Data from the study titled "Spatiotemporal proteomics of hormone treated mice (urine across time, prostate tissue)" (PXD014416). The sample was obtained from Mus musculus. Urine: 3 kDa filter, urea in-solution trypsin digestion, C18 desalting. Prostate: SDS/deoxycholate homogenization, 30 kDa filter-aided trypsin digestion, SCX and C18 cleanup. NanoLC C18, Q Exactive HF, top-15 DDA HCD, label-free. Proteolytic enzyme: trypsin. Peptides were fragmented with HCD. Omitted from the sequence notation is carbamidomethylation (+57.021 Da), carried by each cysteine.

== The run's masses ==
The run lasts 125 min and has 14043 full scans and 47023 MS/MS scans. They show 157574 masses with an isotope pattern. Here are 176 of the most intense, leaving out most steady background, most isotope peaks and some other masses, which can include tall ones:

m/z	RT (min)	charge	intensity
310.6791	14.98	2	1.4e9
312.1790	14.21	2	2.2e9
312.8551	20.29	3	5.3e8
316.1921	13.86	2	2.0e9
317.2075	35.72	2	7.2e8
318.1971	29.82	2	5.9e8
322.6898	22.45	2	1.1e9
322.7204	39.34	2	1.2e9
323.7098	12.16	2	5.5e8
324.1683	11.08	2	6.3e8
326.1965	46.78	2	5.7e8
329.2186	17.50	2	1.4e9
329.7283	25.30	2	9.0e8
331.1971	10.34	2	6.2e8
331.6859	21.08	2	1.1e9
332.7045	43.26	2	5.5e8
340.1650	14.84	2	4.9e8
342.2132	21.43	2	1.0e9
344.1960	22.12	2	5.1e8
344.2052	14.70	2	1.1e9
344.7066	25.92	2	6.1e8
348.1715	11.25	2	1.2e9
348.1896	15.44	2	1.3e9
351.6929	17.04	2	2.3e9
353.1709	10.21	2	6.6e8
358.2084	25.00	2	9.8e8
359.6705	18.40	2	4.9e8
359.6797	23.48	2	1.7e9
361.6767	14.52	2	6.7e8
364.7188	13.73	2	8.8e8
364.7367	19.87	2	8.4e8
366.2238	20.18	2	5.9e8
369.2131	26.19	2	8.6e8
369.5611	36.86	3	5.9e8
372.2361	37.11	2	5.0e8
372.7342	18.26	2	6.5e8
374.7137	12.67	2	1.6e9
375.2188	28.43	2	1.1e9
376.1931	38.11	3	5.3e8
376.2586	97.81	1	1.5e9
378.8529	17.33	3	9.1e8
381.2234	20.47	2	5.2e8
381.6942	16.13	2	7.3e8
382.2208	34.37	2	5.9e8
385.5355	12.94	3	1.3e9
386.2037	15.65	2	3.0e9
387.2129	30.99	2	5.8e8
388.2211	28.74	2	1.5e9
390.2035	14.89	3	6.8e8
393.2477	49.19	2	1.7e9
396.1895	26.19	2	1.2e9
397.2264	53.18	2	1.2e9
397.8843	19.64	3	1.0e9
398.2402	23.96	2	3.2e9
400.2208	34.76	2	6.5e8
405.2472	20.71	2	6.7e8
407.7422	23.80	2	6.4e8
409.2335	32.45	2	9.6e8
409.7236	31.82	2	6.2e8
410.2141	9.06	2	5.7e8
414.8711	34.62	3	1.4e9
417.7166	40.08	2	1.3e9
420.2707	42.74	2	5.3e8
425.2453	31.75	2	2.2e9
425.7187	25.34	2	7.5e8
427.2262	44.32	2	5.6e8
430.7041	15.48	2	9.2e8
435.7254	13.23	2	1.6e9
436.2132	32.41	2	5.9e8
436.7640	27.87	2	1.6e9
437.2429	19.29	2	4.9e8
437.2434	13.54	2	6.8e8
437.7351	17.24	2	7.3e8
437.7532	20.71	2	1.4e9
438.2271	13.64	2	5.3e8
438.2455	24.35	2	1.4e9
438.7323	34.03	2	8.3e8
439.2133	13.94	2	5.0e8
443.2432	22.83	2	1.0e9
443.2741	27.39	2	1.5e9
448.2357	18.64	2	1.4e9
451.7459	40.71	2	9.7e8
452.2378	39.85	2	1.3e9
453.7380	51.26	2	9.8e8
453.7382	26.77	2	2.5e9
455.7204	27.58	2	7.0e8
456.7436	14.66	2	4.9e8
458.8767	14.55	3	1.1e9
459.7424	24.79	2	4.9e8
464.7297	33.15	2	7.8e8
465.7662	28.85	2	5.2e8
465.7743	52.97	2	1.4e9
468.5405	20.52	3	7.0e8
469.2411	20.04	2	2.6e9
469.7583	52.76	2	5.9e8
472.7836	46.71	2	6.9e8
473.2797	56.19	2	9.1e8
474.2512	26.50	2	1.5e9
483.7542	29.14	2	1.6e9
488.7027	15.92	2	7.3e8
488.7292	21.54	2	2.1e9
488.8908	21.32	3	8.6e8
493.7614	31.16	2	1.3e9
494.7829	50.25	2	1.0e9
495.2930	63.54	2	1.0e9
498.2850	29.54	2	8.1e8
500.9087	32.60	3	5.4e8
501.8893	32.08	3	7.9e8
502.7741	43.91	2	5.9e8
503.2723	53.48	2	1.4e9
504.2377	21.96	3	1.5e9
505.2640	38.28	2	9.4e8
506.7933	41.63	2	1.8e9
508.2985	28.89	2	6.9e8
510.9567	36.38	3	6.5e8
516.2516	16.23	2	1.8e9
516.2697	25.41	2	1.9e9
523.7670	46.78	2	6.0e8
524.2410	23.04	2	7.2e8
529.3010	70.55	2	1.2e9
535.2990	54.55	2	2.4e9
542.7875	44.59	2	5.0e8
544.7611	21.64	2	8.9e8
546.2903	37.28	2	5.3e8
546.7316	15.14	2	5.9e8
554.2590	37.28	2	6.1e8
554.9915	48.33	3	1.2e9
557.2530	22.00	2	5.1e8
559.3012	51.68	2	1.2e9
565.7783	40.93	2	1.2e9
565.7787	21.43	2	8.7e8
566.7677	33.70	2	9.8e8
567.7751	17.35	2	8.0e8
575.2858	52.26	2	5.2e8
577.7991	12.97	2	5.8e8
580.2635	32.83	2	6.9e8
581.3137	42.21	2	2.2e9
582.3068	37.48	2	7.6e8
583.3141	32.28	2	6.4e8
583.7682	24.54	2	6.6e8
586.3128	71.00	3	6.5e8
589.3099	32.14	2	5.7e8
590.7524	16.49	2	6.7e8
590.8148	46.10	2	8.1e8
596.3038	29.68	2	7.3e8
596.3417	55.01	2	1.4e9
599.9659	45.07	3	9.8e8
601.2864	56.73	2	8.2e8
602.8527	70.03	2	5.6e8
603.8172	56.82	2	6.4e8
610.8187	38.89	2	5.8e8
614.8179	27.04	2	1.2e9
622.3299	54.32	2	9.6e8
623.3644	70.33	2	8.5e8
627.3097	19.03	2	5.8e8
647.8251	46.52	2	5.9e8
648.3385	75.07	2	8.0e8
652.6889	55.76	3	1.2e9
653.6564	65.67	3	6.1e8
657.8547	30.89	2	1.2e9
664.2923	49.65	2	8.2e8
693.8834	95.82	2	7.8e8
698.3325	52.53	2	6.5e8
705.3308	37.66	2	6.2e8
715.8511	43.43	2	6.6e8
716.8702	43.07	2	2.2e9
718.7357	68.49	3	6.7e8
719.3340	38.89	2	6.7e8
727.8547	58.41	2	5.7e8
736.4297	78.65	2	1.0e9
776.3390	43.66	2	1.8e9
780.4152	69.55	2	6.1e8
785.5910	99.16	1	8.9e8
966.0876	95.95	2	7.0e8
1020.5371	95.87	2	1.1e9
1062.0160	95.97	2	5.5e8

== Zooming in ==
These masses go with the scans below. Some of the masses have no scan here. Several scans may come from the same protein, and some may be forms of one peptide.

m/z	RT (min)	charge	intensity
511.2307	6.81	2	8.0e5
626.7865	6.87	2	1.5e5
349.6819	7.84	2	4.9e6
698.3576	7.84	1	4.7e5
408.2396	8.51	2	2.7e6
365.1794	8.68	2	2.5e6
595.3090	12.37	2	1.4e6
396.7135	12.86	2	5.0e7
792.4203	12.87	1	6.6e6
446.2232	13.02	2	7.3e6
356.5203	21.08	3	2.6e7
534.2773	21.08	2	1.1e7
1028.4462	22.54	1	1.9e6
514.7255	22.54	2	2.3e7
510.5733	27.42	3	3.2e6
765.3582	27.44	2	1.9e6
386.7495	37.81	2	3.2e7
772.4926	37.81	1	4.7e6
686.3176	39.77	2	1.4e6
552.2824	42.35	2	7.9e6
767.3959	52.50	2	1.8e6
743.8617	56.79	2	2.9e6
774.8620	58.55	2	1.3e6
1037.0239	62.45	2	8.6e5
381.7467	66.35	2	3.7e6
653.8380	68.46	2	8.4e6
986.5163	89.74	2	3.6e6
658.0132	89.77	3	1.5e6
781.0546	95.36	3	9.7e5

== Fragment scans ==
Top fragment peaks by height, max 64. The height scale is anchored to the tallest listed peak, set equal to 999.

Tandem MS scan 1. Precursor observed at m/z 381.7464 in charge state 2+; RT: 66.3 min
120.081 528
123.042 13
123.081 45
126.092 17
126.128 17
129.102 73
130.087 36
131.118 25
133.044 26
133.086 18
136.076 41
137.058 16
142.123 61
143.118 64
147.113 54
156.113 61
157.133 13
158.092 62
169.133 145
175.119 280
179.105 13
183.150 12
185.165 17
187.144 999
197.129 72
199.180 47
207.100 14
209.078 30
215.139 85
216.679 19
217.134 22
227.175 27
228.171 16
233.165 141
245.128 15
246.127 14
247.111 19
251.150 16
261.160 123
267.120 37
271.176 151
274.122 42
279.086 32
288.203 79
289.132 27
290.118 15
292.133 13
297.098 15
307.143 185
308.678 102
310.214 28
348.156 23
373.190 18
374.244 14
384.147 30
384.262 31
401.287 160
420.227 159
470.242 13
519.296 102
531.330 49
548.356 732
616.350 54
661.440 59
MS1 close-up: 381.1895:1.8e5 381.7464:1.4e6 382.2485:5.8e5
Putative peptide: not identified

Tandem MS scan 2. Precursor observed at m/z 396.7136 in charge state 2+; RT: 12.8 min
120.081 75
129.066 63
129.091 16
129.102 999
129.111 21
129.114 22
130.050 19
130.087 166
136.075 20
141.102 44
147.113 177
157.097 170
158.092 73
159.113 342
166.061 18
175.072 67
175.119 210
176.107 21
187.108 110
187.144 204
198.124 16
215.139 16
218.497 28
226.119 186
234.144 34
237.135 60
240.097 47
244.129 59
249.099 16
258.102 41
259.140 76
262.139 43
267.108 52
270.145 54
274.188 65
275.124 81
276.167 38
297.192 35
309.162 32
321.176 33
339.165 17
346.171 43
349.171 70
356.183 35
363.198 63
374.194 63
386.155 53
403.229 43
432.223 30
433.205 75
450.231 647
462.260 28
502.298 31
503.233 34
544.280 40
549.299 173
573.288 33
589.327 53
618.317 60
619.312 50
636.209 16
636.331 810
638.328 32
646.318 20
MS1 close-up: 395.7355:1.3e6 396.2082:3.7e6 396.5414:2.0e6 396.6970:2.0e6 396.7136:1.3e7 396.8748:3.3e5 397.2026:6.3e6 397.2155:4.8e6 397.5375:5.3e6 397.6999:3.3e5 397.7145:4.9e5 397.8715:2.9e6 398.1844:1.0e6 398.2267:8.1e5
Putative peptide: GVSVSSTR
Reliability: near certain, 99%
Source protein: Keratin, type I cytoskeletal 19 (Krt19, P19001) (or a close relative)
Peaks accounted for: {"a_2": 129.102, "imm(R)": 129.114, "b_2": 157.097, "y_1-NH3": 158.092, "int VS-CO": 159.113, "int SS": 175.072, "y_1": 175.119, "int VS": 187.108, "b_3-H2O": 226.119, "b_3": 244.129, "y_2-NH3": 259.140, "y_2": 276.167, "y_3-NH3": 346.171, "y_3": 363.198, "y_4-H2O": 432.223, "y_4-NH3": 433.205, "y_4": 450.231, "y_5": 549.299, "y_6": 636.331}

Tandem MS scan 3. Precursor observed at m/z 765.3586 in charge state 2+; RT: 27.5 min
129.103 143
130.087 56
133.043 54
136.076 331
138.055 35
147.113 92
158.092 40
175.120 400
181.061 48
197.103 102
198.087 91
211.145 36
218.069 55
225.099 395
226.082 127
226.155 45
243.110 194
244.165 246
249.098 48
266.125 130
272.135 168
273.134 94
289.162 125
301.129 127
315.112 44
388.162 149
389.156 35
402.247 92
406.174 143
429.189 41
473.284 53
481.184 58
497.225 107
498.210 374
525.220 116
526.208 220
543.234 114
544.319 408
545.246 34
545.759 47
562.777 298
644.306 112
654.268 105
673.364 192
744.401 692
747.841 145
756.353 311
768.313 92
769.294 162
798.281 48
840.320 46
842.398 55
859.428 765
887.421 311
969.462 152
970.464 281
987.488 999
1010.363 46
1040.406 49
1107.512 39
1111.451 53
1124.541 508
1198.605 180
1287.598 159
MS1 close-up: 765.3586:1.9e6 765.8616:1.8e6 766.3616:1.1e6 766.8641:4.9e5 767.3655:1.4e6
Putative peptide: QNYHQDAEAAINR
Reliability: near certain, 99%
Source protein: Ferritin heavy chain (Fth1, P09528)
Peaks accounted for: {"imm(Y)": 136.076, "y_1-NH3": 158.092, "y_1": 175.120, "b_2-H2O": 225.099, "b_2-NH3": 226.082, "b_2": 243.110, "int HQ": 266.125, "y_2-NH3": 272.135, "int YH-CO": 273.134, "y_2": 289.162, "int YH": 301.129, "b_3-H2O": 388.162, "y_3": 402.247, "b_3": 406.174, "int YHQ": 429.189, "y_4": 473.284, "b_4-H2O": 525.220, "b_4-NH3": 526.208, "b_4": 543.234, "y_5": 544.319, "y_10²⁺": 562.777, "y_11²⁺": 644.306, "b_5-NH3": 654.268, "y_6": 673.364, "y_7": 744.401, "p-H2O²⁺": 756.353, "b_6-H2O": 768.313, "b_6-NH3": 769.294, "y_8-NH3": 842.398, "y_8": 859.428, "y_9-NH3": 970.464, "y_9": 987.488, "b_9-NH3": 1040.406, "y_10-NH3": 1107.512, "b_10-NH3": 1111.451, "y_10": 1124.541}

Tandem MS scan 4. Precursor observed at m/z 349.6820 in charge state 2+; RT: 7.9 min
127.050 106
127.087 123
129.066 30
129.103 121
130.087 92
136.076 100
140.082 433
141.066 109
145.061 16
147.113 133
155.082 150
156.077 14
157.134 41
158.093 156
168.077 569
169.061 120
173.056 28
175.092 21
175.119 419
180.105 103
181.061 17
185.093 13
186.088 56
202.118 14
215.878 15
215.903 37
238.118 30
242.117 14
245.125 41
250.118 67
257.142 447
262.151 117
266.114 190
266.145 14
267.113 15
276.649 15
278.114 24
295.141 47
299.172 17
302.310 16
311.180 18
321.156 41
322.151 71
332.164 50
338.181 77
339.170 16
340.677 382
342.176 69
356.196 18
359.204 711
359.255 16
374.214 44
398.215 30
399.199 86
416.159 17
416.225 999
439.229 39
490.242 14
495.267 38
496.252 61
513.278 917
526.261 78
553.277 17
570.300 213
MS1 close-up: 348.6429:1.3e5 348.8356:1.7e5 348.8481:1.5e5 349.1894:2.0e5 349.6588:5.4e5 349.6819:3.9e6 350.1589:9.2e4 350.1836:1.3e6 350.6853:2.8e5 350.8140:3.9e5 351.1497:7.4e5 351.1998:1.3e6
Putative peptide: QGPGPSR
Reliability: near certain, 99%
Source protein: Keratin, type I cytoskeletal 19 (Krt19, P19001) (or a close relative)
Peaks accounted for: {"int GP-CO": 127.087, "int GP": 155.082, "a_2": 158.093, "b_2-H2O": 168.077, "b_2-NH3": 169.061, "y_1": 175.119, "int PS": 185.093, "b_2": 186.088, "y_2-NH3": 245.125, "y_5²⁺": 257.142, "y_2": 262.151, "b_3-NH3": 266.114, "y_6-H2O²⁺": 276.649, "b_4-H2O": 322.151, "p-H2O²⁺": 340.677, "y_3-NH3": 342.176, "y_3": 359.204, "y_4-H2O": 398.215, "y_4-NH3": 399.199, "y_4": 416.225, "y_5-H2O": 495.267, "y_5-NH3": 496.252, "y_5": 513.278, "y_6-NH3": 553.277, "y_6": 570.300}

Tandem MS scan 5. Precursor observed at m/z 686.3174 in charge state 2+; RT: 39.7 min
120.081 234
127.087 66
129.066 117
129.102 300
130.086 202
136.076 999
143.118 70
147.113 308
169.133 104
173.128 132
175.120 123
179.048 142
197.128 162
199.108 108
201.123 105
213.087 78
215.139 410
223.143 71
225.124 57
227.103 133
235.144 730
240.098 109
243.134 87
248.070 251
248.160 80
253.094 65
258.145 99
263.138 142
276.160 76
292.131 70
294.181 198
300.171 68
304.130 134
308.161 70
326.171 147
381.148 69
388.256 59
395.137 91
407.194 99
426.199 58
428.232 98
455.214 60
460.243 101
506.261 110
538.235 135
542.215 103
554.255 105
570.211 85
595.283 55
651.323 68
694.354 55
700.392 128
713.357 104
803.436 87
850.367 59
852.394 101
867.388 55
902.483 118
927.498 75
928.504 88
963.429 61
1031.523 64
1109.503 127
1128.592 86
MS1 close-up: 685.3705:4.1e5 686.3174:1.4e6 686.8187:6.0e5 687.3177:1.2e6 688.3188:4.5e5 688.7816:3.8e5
Putative peptide: YVEQSNLMMEK
Reliability: near certain, 99%
Source protein: FK506-binding protein 15 (Fkbp15, Q6P9Q6)
Peaks accounted for: {"y_1-H2O": 129.102, "y_1-NH3": 130.086, "imm(Y)": 136.076, "y_1": 147.113, "a_2": 235.144, "y_2-H2O": 258.145, "b_2": 263.138, "y_2": 276.160, "y_3": 407.194, "y_4": 538.235, "y_5": 651.323, "y_7": 852.394, "y_8-NH3": 963.429, "y_9": 1109.503}

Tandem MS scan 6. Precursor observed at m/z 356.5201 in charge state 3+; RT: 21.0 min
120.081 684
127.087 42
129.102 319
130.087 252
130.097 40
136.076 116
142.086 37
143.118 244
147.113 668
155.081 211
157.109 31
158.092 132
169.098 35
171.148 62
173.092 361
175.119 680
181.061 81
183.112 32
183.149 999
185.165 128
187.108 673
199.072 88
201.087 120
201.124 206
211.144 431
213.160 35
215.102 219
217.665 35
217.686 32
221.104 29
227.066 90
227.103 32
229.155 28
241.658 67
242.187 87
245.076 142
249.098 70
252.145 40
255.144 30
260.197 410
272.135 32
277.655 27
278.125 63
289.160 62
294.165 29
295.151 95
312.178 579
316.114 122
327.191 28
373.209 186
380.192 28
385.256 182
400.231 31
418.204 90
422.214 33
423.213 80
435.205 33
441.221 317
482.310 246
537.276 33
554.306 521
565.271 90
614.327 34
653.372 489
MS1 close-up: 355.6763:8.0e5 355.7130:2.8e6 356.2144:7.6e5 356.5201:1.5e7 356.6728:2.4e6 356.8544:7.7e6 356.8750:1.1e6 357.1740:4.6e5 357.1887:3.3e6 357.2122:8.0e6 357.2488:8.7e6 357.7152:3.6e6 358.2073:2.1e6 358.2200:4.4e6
Putative peptide: AEDVVLEHR
Reliability: near certain, 99%
Source protein: Chitinase domain-containing protein 1 (Chid1, Q922Q9)
Peaks accounted for: {"y_1-H2O": 157.109, "y_1-NH3": 158.092, "a_2": 173.092, "y_1": 175.119, "b_2": 201.087, "y_4²⁺": 277.655, "y_2-H2O": 294.165, "y_2-NH3": 295.151, "y_2": 312.178, "b_3": 316.114, "y_5²⁺": 327.191, "int LEH": 380.192, "y_3-H2O": 423.213, "y_3": 441.221, "y_4-NH3": 537.276, "y_4": 554.306, "y_5": 653.372}

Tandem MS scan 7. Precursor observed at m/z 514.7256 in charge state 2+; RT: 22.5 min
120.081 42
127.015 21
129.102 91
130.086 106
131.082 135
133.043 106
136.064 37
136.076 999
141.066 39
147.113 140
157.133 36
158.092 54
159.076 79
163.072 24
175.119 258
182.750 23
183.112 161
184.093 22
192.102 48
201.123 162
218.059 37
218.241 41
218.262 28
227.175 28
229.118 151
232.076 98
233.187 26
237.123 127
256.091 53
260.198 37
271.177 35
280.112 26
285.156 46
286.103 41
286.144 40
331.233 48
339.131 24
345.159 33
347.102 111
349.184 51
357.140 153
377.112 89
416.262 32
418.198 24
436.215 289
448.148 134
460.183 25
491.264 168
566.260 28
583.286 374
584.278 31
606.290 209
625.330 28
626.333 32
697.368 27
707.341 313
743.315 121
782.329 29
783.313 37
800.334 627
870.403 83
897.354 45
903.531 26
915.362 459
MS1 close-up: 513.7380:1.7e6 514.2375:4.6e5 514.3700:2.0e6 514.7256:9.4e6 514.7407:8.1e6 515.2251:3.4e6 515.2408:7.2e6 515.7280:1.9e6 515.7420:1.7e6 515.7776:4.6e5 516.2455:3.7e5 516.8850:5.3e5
Putative peptide: LDGCFSSSR
Reliability: near certain, 99%
Source protein: Alpha-N-acetylgalactosaminidase (Naga, Q9QWR8)
Peaks accounted for: {"imm(F)": 120.081, "imm(C(cam))": 133.043, "y_1-NH3": 158.092, "y_1": 175.119, "a_2": 201.123, "b_2": 229.118, "y_3": 349.184, "y_4": 436.215, "y_5-NH3": 566.260, "y_5": 583.286, "y_6": 743.315, "y_7-H2O": 782.329, "y_7-NH3": 783.313, "y_7": 800.334, "y_8-H2O": 897.354, "y_8": 915.362}

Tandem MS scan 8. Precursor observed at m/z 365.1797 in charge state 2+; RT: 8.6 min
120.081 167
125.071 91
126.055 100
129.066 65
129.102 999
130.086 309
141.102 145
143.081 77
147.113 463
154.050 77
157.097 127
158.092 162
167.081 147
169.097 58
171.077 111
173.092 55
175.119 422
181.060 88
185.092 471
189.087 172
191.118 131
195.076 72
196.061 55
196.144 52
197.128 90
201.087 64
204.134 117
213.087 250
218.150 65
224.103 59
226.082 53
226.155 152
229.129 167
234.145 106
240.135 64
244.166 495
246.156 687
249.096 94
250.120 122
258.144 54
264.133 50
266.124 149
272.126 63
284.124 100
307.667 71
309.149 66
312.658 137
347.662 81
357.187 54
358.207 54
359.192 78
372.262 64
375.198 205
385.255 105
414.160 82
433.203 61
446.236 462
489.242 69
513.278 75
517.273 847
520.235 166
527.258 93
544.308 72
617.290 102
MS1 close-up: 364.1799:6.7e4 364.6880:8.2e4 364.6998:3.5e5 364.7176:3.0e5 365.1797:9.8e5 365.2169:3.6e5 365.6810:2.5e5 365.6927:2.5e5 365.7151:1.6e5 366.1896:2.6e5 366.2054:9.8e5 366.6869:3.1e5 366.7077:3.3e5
Putative peptide: DPAAEAR
Reliability: near certain, 99%
Source protein: Dolichyl-diphosphooligosaccharide--protein glycosyltransferase subunit 1 (Rpn1, Q91YQ5)
Peaks accounted for: {"y_1-NH3": 158.092, "y_1": 175.119, "a_2": 185.092, "b_2-H2O": 195.076, "b_2": 213.087, "y_2-NH3": 229.129, "int PAA": 240.135, "y_2": 246.156, "int AAE": 272.126, "b_3": 284.124, "y_6²⁺": 307.667, "y_3-H2O": 357.187, "y_3": 375.198, "y_4": 446.236, "y_5": 517.273}

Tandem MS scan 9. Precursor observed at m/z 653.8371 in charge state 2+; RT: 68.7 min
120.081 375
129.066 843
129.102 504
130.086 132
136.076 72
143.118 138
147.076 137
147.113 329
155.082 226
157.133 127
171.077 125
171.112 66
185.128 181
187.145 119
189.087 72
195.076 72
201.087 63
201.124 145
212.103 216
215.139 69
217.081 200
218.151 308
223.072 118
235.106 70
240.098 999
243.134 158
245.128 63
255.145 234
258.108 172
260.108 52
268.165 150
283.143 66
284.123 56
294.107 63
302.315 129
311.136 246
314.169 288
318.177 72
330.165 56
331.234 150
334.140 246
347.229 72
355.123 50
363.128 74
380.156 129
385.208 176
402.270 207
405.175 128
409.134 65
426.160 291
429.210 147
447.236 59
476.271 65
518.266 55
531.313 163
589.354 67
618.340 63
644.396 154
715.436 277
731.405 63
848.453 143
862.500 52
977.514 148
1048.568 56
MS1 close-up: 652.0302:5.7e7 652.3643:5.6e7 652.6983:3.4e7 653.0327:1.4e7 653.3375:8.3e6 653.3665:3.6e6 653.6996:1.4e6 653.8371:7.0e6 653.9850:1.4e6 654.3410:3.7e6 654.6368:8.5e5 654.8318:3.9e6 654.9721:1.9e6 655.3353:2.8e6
Putative peptide: TDLEMQIESLK
Reliability: very likely, 90%
Source protein: Keratin, type I cytoskeletal 19 (Krt19, P19001) (or a close relative)
Peaks accounted for: {"y_1-H2O": 129.102, "y_1-NH3": 130.086, "y_1": 147.113, "a_2": 189.087, "b_2": 217.081, "b_3": 330.165, "y_3": 347.229, "y_4": 476.271, "y_5": 589.354, "y_7": 848.453}
Probably co-isolated: EQADFAIEALAK [z=2] - y_2 218.151, b_2 258.108, y_3 331.234, y_4 402.270, y_5 531.313, y_6 644.396, y_7 715.436, y_8 862.500, y_10 1048.568

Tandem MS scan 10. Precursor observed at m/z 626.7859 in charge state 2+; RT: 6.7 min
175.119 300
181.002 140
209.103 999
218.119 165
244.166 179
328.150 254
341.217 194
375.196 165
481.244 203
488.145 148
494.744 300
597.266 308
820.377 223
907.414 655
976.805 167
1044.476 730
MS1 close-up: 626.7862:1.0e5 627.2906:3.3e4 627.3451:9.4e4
Putative peptide: HAHSQSTEAER
Reliability: near certain, 99%
Source protein: Laminin subunit beta-2 (Lamb2, Q61292)
Peaks accounted for: {"y_1": 175.119, "b_2": 209.103, "b_3-H2O": 328.150, "y_3": 375.196, "y_7": 820.377, "y_8": 907.414, "y_9": 1044.476}

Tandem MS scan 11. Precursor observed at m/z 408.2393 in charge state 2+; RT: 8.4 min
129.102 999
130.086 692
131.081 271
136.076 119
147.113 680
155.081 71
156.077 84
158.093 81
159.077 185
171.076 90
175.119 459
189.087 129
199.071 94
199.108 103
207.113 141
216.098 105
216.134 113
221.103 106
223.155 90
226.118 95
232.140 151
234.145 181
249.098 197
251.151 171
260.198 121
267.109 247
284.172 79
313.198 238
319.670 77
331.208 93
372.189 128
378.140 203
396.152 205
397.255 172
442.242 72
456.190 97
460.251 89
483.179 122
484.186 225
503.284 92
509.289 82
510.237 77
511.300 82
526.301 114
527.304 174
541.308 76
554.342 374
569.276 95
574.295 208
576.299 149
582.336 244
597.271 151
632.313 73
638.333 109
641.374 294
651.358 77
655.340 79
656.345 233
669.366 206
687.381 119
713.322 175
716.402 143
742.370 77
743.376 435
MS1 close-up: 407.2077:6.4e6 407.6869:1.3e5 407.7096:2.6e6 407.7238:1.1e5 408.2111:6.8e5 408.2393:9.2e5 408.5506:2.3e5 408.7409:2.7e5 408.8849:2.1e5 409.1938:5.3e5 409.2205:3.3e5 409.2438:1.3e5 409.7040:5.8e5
Putative peptide: VGRPTASK
Reliability: likely, 80%
Not ruled out: none of these, long shot, 20%
Peaks accounted for: {"a_2": 129.102, "y_1-NH3": 130.086, "y_1": 147.113, "y_2-H2O": 216.134, "y_2": 234.145, "b_3": 313.198, "y_5": 503.284, "b_5": 511.300, "a_6": 554.342, "b_6": 582.336, "y_6-H2O": 641.374, "b_7-H2O": 651.358, "b_7": 669.366, "y_7": 716.402}
Probably co-isolated: ASEEHLK [z=2] - b_2 159.077, y_2 260.198, y_3 397.255, y_4 526.301, y_5 655.340, y_6 742.370

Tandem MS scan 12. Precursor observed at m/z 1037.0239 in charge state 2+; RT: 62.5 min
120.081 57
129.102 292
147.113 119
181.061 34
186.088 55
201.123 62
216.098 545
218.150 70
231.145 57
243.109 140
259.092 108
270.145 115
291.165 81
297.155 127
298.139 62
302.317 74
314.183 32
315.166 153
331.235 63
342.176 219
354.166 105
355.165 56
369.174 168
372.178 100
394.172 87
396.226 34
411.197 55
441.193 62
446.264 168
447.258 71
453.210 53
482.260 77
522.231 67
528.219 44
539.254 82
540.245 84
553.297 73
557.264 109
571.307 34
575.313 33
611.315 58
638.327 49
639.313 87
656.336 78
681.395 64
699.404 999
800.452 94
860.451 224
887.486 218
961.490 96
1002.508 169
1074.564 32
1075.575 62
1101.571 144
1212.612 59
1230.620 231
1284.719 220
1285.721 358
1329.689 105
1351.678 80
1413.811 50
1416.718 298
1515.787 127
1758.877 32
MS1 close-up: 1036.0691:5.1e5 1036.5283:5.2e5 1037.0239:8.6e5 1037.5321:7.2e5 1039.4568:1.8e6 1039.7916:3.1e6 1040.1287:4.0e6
Putative peptide: SQVGGQVSVEVDSTPGVDLAK via the M+1 peak
Reliability: very likely, 90%
Source protein: Keratin, type I cytoskeletal 19 (Krt19, P19001) (or a close relative)
Peaks accounted for: {"y_1-H2O": 129.102, "y_1": 147.113, "int GQ": 186.088, "y_2-NH3": 201.123, "b_2": 216.098, "y_2": 218.150, "int GGQ": 243.109, "b_3-H2O": 297.155, "b_3-NH3": 298.139, "b_3": 315.166, "y_3": 331.235, "int QVGG": 342.176, "b_4-NH3": 355.165, "int PGVD": 369.174, "b_5-H2O": 411.197, "y_4": 446.264, "int PGVDL": 482.260, "b_6-H2O": 539.254, "b_6-NH3": 540.245, "int PGVDLA": 553.297, "b_6": 557.264, "b_7-H2O": 638.327, "b_7-NH3": 639.313, "b_7": 656.336, "y_7-H2O": 681.395, "y_7": 699.404, "y_8": 800.452, "y_9": 887.486, "y_10": 1002.508, "y_11": 1101.571, "y_12-H2O": 1212.612, "y_12": 1230.620, "y_13": 1329.689, "y_14": 1416.718, "y_15": 1515.787}

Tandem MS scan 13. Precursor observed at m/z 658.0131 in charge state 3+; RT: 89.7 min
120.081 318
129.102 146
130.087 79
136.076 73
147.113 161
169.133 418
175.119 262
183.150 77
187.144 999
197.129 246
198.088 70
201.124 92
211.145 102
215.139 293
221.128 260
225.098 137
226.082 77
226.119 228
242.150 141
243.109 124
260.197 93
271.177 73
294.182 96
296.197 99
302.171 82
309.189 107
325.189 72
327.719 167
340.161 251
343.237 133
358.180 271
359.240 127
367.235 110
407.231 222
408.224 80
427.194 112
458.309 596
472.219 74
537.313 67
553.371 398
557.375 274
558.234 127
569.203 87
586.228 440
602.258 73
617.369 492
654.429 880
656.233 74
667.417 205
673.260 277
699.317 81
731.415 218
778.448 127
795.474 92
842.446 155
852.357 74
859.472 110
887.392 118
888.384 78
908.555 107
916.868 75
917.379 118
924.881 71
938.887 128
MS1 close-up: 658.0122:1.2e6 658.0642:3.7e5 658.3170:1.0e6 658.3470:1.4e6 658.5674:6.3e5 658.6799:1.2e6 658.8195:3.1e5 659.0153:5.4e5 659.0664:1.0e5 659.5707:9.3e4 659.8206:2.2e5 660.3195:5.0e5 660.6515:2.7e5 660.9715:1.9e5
Putative peptide: TISPQNMDILQNPLM[Oxidation]IK
Reliability: near certain, 99%
Source protein: Alpha-N-acetylgalactosaminidase (Naga, Q9QWR8)
Peaks accounted for: {"y_1-H2O": 129.102, "y_1-NH3": 130.087, "y_1": 147.113, "a_2": 187.144, "b_2-H2O": 197.129, "b_2": 215.139, "y_2": 260.197, "b_3": 302.171, "y_5²⁺": 309.189, "int NPL": 325.189, "int PQN": 340.161, "int PLM[Oxidation]": 358.180, "y_3": 407.231, "int SPQN": 427.194, "int NPLM[Oxidation]": 472.219, "y_5-CH4SO": 553.371, "int PQNMD": 586.228, "y_5": 617.369, "y_6-CH4SO": 667.417, "int PQNMDI": 699.317, "y_6": 731.415, "y_7-CH4SO": 795.474, "y_7-NH3": 842.446, "y_7": 859.472, "b_8": 887.392, "y_8-CH4SO": 908.555}

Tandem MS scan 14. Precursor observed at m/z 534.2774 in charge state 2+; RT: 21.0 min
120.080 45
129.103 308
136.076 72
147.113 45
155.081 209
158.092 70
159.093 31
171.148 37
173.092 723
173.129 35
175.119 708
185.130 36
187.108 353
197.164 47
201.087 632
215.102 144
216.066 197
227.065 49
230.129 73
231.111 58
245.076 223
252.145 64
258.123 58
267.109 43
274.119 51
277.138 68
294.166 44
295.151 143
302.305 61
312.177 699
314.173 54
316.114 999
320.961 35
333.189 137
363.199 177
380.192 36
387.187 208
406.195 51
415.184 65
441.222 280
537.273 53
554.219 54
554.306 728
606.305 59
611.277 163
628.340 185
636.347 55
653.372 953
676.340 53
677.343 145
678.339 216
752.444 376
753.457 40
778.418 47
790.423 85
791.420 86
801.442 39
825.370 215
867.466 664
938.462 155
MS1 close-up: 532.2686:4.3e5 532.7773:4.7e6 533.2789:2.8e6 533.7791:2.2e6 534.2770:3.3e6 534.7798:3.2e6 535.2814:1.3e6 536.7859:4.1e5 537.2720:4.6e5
The same neutral mass as scan 6, in a different charge state and at about the same time. The peaks in common include that scan's b_2, b_3, y_1, y_2, y_3, y_4 and y_5.
Putative peptide: AEDVVLEHR
Reliability: near certain, 99%
Source protein: Chitinase domain-containing protein 1 (Chid1, Q922Q9)
Peaks accounted for: {"y_1-NH3": 158.092, "a_2": 173.092, "y_1": 175.119, "int DV-CO": 187.108, "b_2": 201.087, "int DV": 215.102, "int ED-H2O": 227.065, "int ED": 245.076, "int EH": 267.109, "y_2-H2O": 294.166, "y_2-NH3": 295.151, "y_2": 312.177, "int DVV": 314.173, "b_3": 316.114, "int LEH": 380.192, "a_4": 387.187, "b_4": 415.184, "y_3": 441.222, "y_4-NH3": 537.273, "y_4": 554.306, "y_5-NH3": 636.347, "y_5": 653.372, "y_6": 752.444, "y_7": 867.466}

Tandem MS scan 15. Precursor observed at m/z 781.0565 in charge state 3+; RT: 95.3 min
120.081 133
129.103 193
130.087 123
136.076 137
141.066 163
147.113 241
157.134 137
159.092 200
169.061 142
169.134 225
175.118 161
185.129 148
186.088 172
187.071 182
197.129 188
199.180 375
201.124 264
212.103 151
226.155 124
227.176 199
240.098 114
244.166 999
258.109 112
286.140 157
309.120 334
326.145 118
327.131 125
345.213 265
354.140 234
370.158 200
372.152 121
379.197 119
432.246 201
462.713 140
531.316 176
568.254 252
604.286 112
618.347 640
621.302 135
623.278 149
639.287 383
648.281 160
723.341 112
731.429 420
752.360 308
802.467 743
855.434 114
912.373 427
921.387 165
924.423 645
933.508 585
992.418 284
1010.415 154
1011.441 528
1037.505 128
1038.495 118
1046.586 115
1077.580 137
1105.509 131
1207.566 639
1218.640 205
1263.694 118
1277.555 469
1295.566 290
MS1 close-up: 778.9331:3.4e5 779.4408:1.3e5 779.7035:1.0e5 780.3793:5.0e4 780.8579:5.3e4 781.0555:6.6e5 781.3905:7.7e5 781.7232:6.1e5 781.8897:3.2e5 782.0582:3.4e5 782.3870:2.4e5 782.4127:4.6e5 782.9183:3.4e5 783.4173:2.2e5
Putative peptide: EGANPGFHEAIGDIMALSVSTPK
Reliability: near certain, 99%
Source protein: Angiotensin-converting enzyme (Ace, P09470)
Peaks accounted for: {"imm(F)": 120.081, "y_1-H2O": 129.103, "y_1-NH3": 130.087, "y_1": 147.113, "int AI-CO": 157.134, "b_2-H2O": 169.061, "int AI": 185.129, "int AN": 186.088, "b_2": 187.071, "int LS": 201.124, "int NP": 212.103, "y_2-H2O": 226.155, "b_3-H2O": 240.098, "y_2": 244.166, "b_3": 258.109, "int IGD": 286.140, "y_3": 345.213, "b_4-H2O": 354.140, "b_4": 372.152, "y_4": 432.246, "y_5": 531.316, "int PGFHE": 568.254, "y_6": 618.347, "b_13-H2O²⁺": 639.287, "b_13²⁺": 648.281, "y_7": 731.429, "y_8": 802.467, "b_9-H2O": 921.387, "y_9": 933.508, "b_10-H2O": 992.418, "y_10": 1046.586, "b_11-H2O": 1105.509, "y_12": 1218.640, "b_13-H2O": 1277.555, "b_13": 1295.566}

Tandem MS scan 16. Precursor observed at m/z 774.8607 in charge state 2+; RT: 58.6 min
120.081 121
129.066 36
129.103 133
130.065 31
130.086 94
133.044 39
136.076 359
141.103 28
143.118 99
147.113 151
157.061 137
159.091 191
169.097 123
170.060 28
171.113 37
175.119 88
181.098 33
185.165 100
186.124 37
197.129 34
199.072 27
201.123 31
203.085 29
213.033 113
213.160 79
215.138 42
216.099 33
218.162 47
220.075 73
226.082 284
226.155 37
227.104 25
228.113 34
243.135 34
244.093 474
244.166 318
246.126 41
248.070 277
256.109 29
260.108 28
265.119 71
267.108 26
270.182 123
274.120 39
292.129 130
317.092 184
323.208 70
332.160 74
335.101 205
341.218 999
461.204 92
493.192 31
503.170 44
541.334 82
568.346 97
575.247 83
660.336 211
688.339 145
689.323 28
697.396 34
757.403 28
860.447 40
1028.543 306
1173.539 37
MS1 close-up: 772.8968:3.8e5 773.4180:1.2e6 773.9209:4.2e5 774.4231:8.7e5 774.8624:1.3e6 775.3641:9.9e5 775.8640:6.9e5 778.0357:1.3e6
Putative peptide: SCSWPAYEGGLPPK
Reliability: near certain, 99%
Source protein: Alpha-N-acetylgalactosaminidase (Naga, Q9QWR8)
Peaks accounted for: {"y_1-H2O": 129.103, "y_1-NH3": 130.086, "imm(C(cam))": 133.044, "imm(Y)": 136.076, "int PA-CO": 141.103, "int GL-CO": 143.118, "y_1": 147.113, "imm(W)": 159.091, "int PA": 169.097, "int GL": 171.113, "a_2": 220.075, "int EGG-H2O": 226.082, "y_2-H2O": 226.155, "int EGG": 244.093, "y_2": 244.166, "int SW-CO": 246.126, "b_2": 248.070, "int SW-H2O": 256.109, "int SW": 274.120, "b_3-H2O": 317.092, "y_3-H2O": 323.208, "int PAY": 332.160, "b_3": 335.101, "y_3": 341.218, "int PAYE": 461.204, "b_4-H2O": 503.170, "y_6": 568.346, "int PAYEGG": 575.247, "y_7": 697.396, "y_8": 860.447, "y_10": 1028.543}

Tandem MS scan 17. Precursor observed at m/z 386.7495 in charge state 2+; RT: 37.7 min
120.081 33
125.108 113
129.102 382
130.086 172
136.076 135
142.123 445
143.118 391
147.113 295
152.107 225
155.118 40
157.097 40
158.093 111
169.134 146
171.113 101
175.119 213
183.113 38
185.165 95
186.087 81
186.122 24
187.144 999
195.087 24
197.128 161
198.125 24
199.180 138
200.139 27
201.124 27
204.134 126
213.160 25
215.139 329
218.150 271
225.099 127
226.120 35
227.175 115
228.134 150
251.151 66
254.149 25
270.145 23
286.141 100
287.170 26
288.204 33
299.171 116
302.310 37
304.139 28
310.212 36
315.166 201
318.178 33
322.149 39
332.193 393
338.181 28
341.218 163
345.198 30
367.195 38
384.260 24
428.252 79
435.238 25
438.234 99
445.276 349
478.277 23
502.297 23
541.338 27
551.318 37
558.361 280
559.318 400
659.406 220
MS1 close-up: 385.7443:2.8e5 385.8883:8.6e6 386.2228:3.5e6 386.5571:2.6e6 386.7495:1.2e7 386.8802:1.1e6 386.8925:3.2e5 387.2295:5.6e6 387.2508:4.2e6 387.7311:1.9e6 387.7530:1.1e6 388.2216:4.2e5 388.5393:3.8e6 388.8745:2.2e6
Putative peptide: LTLLNAK
Reliability: near certain, 99%
Source protein: Mimecan (Ogn, Q62000)
Peaks accounted for: {"y_1-H2O": 129.102, "y_1-NH3": 130.086, "y_1": 147.113, "int NA-CO": 158.093, "int NA": 186.087, "a_2": 187.144, "b_2-H2O": 197.128, "int LL-CO": 199.180, "y_2-H2O": 200.139, "y_2-NH3": 201.124, "b_2": 215.139, "y_2": 218.150, "int LL": 227.175, "int LN": 228.134, "int LNA": 299.171, "b_3-H2O": 310.212, "y_3-NH3": 315.166, "y_3": 332.193, "int LLN": 341.218, "y_4-NH3": 428.252, "y_4": 445.276, "y_5-NH3": 541.338, "y_5": 558.361, "y_6": 659.406}

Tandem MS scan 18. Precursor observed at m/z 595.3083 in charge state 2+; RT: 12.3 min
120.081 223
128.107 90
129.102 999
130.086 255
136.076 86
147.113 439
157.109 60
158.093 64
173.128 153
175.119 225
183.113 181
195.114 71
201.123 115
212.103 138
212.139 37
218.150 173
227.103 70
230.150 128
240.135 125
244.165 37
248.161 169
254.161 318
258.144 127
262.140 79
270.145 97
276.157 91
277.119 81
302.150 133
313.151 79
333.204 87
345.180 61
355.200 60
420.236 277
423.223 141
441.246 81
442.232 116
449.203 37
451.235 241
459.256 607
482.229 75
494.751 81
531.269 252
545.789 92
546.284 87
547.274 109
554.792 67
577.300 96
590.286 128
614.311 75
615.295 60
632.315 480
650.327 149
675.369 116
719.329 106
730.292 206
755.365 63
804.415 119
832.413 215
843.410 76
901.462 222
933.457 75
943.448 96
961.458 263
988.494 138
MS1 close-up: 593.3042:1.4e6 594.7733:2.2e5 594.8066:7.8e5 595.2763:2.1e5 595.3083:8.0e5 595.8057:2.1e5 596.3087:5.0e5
Putative peptide: KQETIEDAQK
Reliability: very likely, 90%
Not ruled out: VTSPEKAEEAK via the M+1 peak, long shot, 5%
Source protein: Caspase-8 (Casp8, O89110)
Fragments explained for the first candidate: {"y_1-H2O": 129.102, "y_1-NH3": 130.086, "y_1": 147.113, "b_2-NH3": 240.135, "y_2-NH3": 258.144, "y_9²⁺": 531.269, "y_5": 590.286, "y_7": 804.415, "y_8": 933.457}

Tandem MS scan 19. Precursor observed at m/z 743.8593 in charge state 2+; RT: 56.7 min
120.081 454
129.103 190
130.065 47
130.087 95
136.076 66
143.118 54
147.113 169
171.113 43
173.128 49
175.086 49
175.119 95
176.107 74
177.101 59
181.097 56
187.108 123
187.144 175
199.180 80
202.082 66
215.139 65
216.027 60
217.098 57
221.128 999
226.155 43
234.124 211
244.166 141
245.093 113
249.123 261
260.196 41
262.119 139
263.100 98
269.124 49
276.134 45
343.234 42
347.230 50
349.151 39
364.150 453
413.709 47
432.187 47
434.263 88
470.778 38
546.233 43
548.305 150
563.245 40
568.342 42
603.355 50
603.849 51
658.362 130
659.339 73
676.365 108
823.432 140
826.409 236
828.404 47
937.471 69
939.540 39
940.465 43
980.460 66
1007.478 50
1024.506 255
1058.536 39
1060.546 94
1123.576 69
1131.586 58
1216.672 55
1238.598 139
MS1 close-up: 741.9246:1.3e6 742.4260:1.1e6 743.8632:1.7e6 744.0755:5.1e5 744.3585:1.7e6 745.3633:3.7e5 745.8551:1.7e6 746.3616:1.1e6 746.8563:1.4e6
Putative peptide: TFDVSNFQNSSIK
Reliability: near certain, 99%
Source protein: Angiotensin-converting enzyme (Ace, P09470)
Peaks accounted for: {"imm(F)": 120.081, "y_1-H2O": 129.103, "y_1-NH3": 130.087, "y_1": 147.113, "int VS": 187.108, "int SN": 202.082, "a_2": 221.128, "int NF-CO": 234.124, "b_2": 249.123, "y_2": 260.196, "int NF": 262.119, "int FD": 263.100, "int FQ": 276.134, "y_3": 347.230, "int SNF": 349.151, "b_3": 364.150, "y_4": 434.263, "y_5": 548.305, "y_6-NH3": 659.339, "y_6": 676.365, "y_7": 823.432, "y_8": 937.471, "y_9-NH3": 1007.478, "y_9": 1024.506, "y_10": 1123.576, "y_11": 1238.598}

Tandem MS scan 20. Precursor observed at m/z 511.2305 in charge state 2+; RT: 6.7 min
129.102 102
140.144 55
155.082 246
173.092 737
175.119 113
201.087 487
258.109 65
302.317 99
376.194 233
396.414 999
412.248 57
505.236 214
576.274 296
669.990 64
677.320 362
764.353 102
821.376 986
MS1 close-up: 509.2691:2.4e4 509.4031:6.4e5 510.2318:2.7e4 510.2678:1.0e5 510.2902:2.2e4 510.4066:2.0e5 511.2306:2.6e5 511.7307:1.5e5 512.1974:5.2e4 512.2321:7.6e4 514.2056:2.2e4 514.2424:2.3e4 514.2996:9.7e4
Putative peptide: AEGSTAESNR
Reliability: near certain, 99%
Source protein: Angiotensin-converting enzyme (Ace, P09470)
Peaks accounted for: {"a_2": 173.092, "y_1": 175.119, "b_2": 201.087, "b_3": 258.109, "y_3": 376.194, "y_4": 505.236, "y_5": 576.274, "y_6": 677.320, "y_7": 764.353, "y_8": 821.376}

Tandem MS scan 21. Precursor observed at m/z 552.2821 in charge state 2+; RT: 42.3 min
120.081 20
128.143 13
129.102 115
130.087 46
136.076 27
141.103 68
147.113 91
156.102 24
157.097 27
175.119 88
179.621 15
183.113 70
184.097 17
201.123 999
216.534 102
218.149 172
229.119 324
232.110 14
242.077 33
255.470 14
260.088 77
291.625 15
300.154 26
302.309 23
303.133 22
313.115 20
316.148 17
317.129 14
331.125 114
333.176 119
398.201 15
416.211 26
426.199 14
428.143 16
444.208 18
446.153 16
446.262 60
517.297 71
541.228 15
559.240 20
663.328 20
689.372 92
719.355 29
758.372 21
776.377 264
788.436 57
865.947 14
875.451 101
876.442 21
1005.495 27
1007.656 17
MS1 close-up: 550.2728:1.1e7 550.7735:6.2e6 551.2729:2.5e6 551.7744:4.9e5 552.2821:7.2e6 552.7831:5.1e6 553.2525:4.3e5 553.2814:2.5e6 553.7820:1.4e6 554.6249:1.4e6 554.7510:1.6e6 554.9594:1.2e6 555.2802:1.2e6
Putative peptide: DLVGSDALDAK
Reliability: near certain, 99%
Source protein: Angiotensin-converting enzyme (Ace, P09470)
Peaks accounted for: {"y_1-H2O": 129.102, "y_1-NH3": 130.087, "y_1": 147.113, "a_2": 201.123, "y_2": 218.149, "b_2": 229.119, "int GSD-H2O": 242.077, "int GSD": 260.088, "int DAL": 300.154, "y_3-NH3": 316.148, "int GSDA": 331.125, "y_3": 333.176, "y_4": 446.262, "y_5": 517.297, "y_7": 719.355, "y_8-H2O": 758.372, "y_8": 776.377, "y_9": 875.451}
Probably co-isolated: VGCVWQTVR [z=2] - b_2 157.097, y_1 175.119, b_3 317.129, y_5 689.372, y_6 788.436, y_8 1005.495

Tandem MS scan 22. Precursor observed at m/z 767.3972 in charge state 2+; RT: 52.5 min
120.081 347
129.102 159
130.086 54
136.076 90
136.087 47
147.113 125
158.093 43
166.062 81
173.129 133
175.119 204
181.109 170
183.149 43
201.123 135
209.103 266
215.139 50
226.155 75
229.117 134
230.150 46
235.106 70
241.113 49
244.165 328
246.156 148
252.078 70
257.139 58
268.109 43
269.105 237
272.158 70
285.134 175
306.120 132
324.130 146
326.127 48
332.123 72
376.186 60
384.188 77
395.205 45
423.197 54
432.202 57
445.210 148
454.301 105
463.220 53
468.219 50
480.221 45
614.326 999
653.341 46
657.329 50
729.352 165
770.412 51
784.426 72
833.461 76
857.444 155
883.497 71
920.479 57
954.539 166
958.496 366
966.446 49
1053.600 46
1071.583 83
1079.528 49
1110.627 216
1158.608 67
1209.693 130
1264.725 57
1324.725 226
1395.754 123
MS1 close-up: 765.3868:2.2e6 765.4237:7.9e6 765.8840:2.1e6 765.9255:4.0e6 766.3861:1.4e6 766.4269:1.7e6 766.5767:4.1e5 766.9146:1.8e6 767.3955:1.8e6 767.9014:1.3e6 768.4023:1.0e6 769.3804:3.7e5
Putative peptide: LDFSITKDPAAEAR
Reliability: near certain, 99%
Source protein: Dolichyl-diphosphooligosaccharide--protein glycosyltransferase subunit 1 (Rpn1, Q91YQ5)
Peaks accounted for: {"imm(F)": 120.081, "y_1-NH3": 158.093, "y_1": 175.119, "a_2": 201.123, "int IT": 215.139, "b_2": 229.117, "int TK": 230.150, "int FS": 235.106, "y_2": 246.156, "b_3": 376.186, "b_4-H2O": 445.210, "b_4": 463.220, "y_6": 614.326, "y_12²⁺": 653.341, "y_7": 729.352, "y_8": 857.444, "b_8": 920.479, "y_9": 958.496, "y_10": 1071.583, "y_11": 1158.608}
Probably co-isolated: HADVGVALLANAPER [z=2] - b_2 209.103, b_3 324.130, b_4 423.197, b_5 480.221, y_6 657.329, y_7 770.412, y_8 883.497, y_9 954.539, y_10 1053.600, y_11 1110.627, y_12 1209.693, y_13 1324.725, y_14 1395.754

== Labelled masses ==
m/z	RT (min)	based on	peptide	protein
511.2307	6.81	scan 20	AEGSTAESNR	Ace
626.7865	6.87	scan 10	HAHSQSTEAER	Lamb2
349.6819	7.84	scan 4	QGPGPSR	Krt19 (or a close relative)
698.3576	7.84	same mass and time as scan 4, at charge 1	QGPGPSR	Krt19 (or a close relative)
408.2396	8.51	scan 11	VGRPTASK (uncertain)	-
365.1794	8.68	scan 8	DPAAEAR	Rpn1
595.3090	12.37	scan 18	KQETIEDAQK	Casp8
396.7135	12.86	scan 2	GVSVSSTR	Krt19 (or a close relative)
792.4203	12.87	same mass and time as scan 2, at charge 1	GVSVSSTR	Krt19 (or a close relative)
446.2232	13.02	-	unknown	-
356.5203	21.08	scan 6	AEDVVLEHR	Chid1
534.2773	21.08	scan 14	AEDVVLEHR	Chid1
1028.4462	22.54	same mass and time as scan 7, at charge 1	LDGCFSSSR	Naga
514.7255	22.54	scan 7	LDGCFSSSR	Naga
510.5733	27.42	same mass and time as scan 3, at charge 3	QNYHQDAEAAINR	Fth1
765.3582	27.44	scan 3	QNYHQDAEAAINR	Fth1
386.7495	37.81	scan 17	LTLLNAK	Ogn
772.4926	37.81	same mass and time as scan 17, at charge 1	LTLLNAK	Ogn
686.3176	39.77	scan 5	YVEQSNLMMEK	Fkbp15
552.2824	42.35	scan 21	DLVGSDALDAK	Ace
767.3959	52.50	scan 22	LDFSITKDPAAEAR	Rpn1
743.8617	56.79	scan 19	TFDVSNFQNSSIK	Ace
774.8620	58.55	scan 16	SCSWPAYEGGLPPK	Naga
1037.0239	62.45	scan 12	SQVGGQVSVEVDSTPGVDLAK via the M+1 peak	Krt19 (or a close relative)
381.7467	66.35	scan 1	unknown	-
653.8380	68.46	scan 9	TDLEMQIESLK	Krt19 (or a close relative)
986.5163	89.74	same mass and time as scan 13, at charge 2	TISPQNMDILQNPLM[Oxidation]IK	Naga
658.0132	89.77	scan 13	TISPQNMDILQNPLM[Oxidation]IK	Naga
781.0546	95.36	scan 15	EGANPGFHEAIGDIMALSVSTPK	Ace

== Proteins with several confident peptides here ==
- Scans 2, 4, 9 and 12: 4 peptides of Keratin, type I cytoskeletal 19 (Krt19, P19001). These scans cover residues 44-51, 122-128, 201-211 and 230-250 of its 403 residues.
- Scans 7, 13 and 16: 3 peptides of Alpha-N-acetylgalactosaminidase (Naga, Q9QWR8). These scans cover residues 155-163, 186-199 and 288-304 of its 415 residues.
- Scans 8 and 22: 2 peptides of Dolichyl-diphosphooligosaccharide--protein glycosyltransferase subunit 1 (Rpn1, Q91YQ5). These scans cover residues 460-473 of its 608 residues.
- Scans 15, 19, 20 and 21: 4 peptides of Angiotensin-converting enzyme (Ace, P09470). These scans cover residues 592-602, 711-723, 1013-1035 and 1238-1247 of its 1312 residues.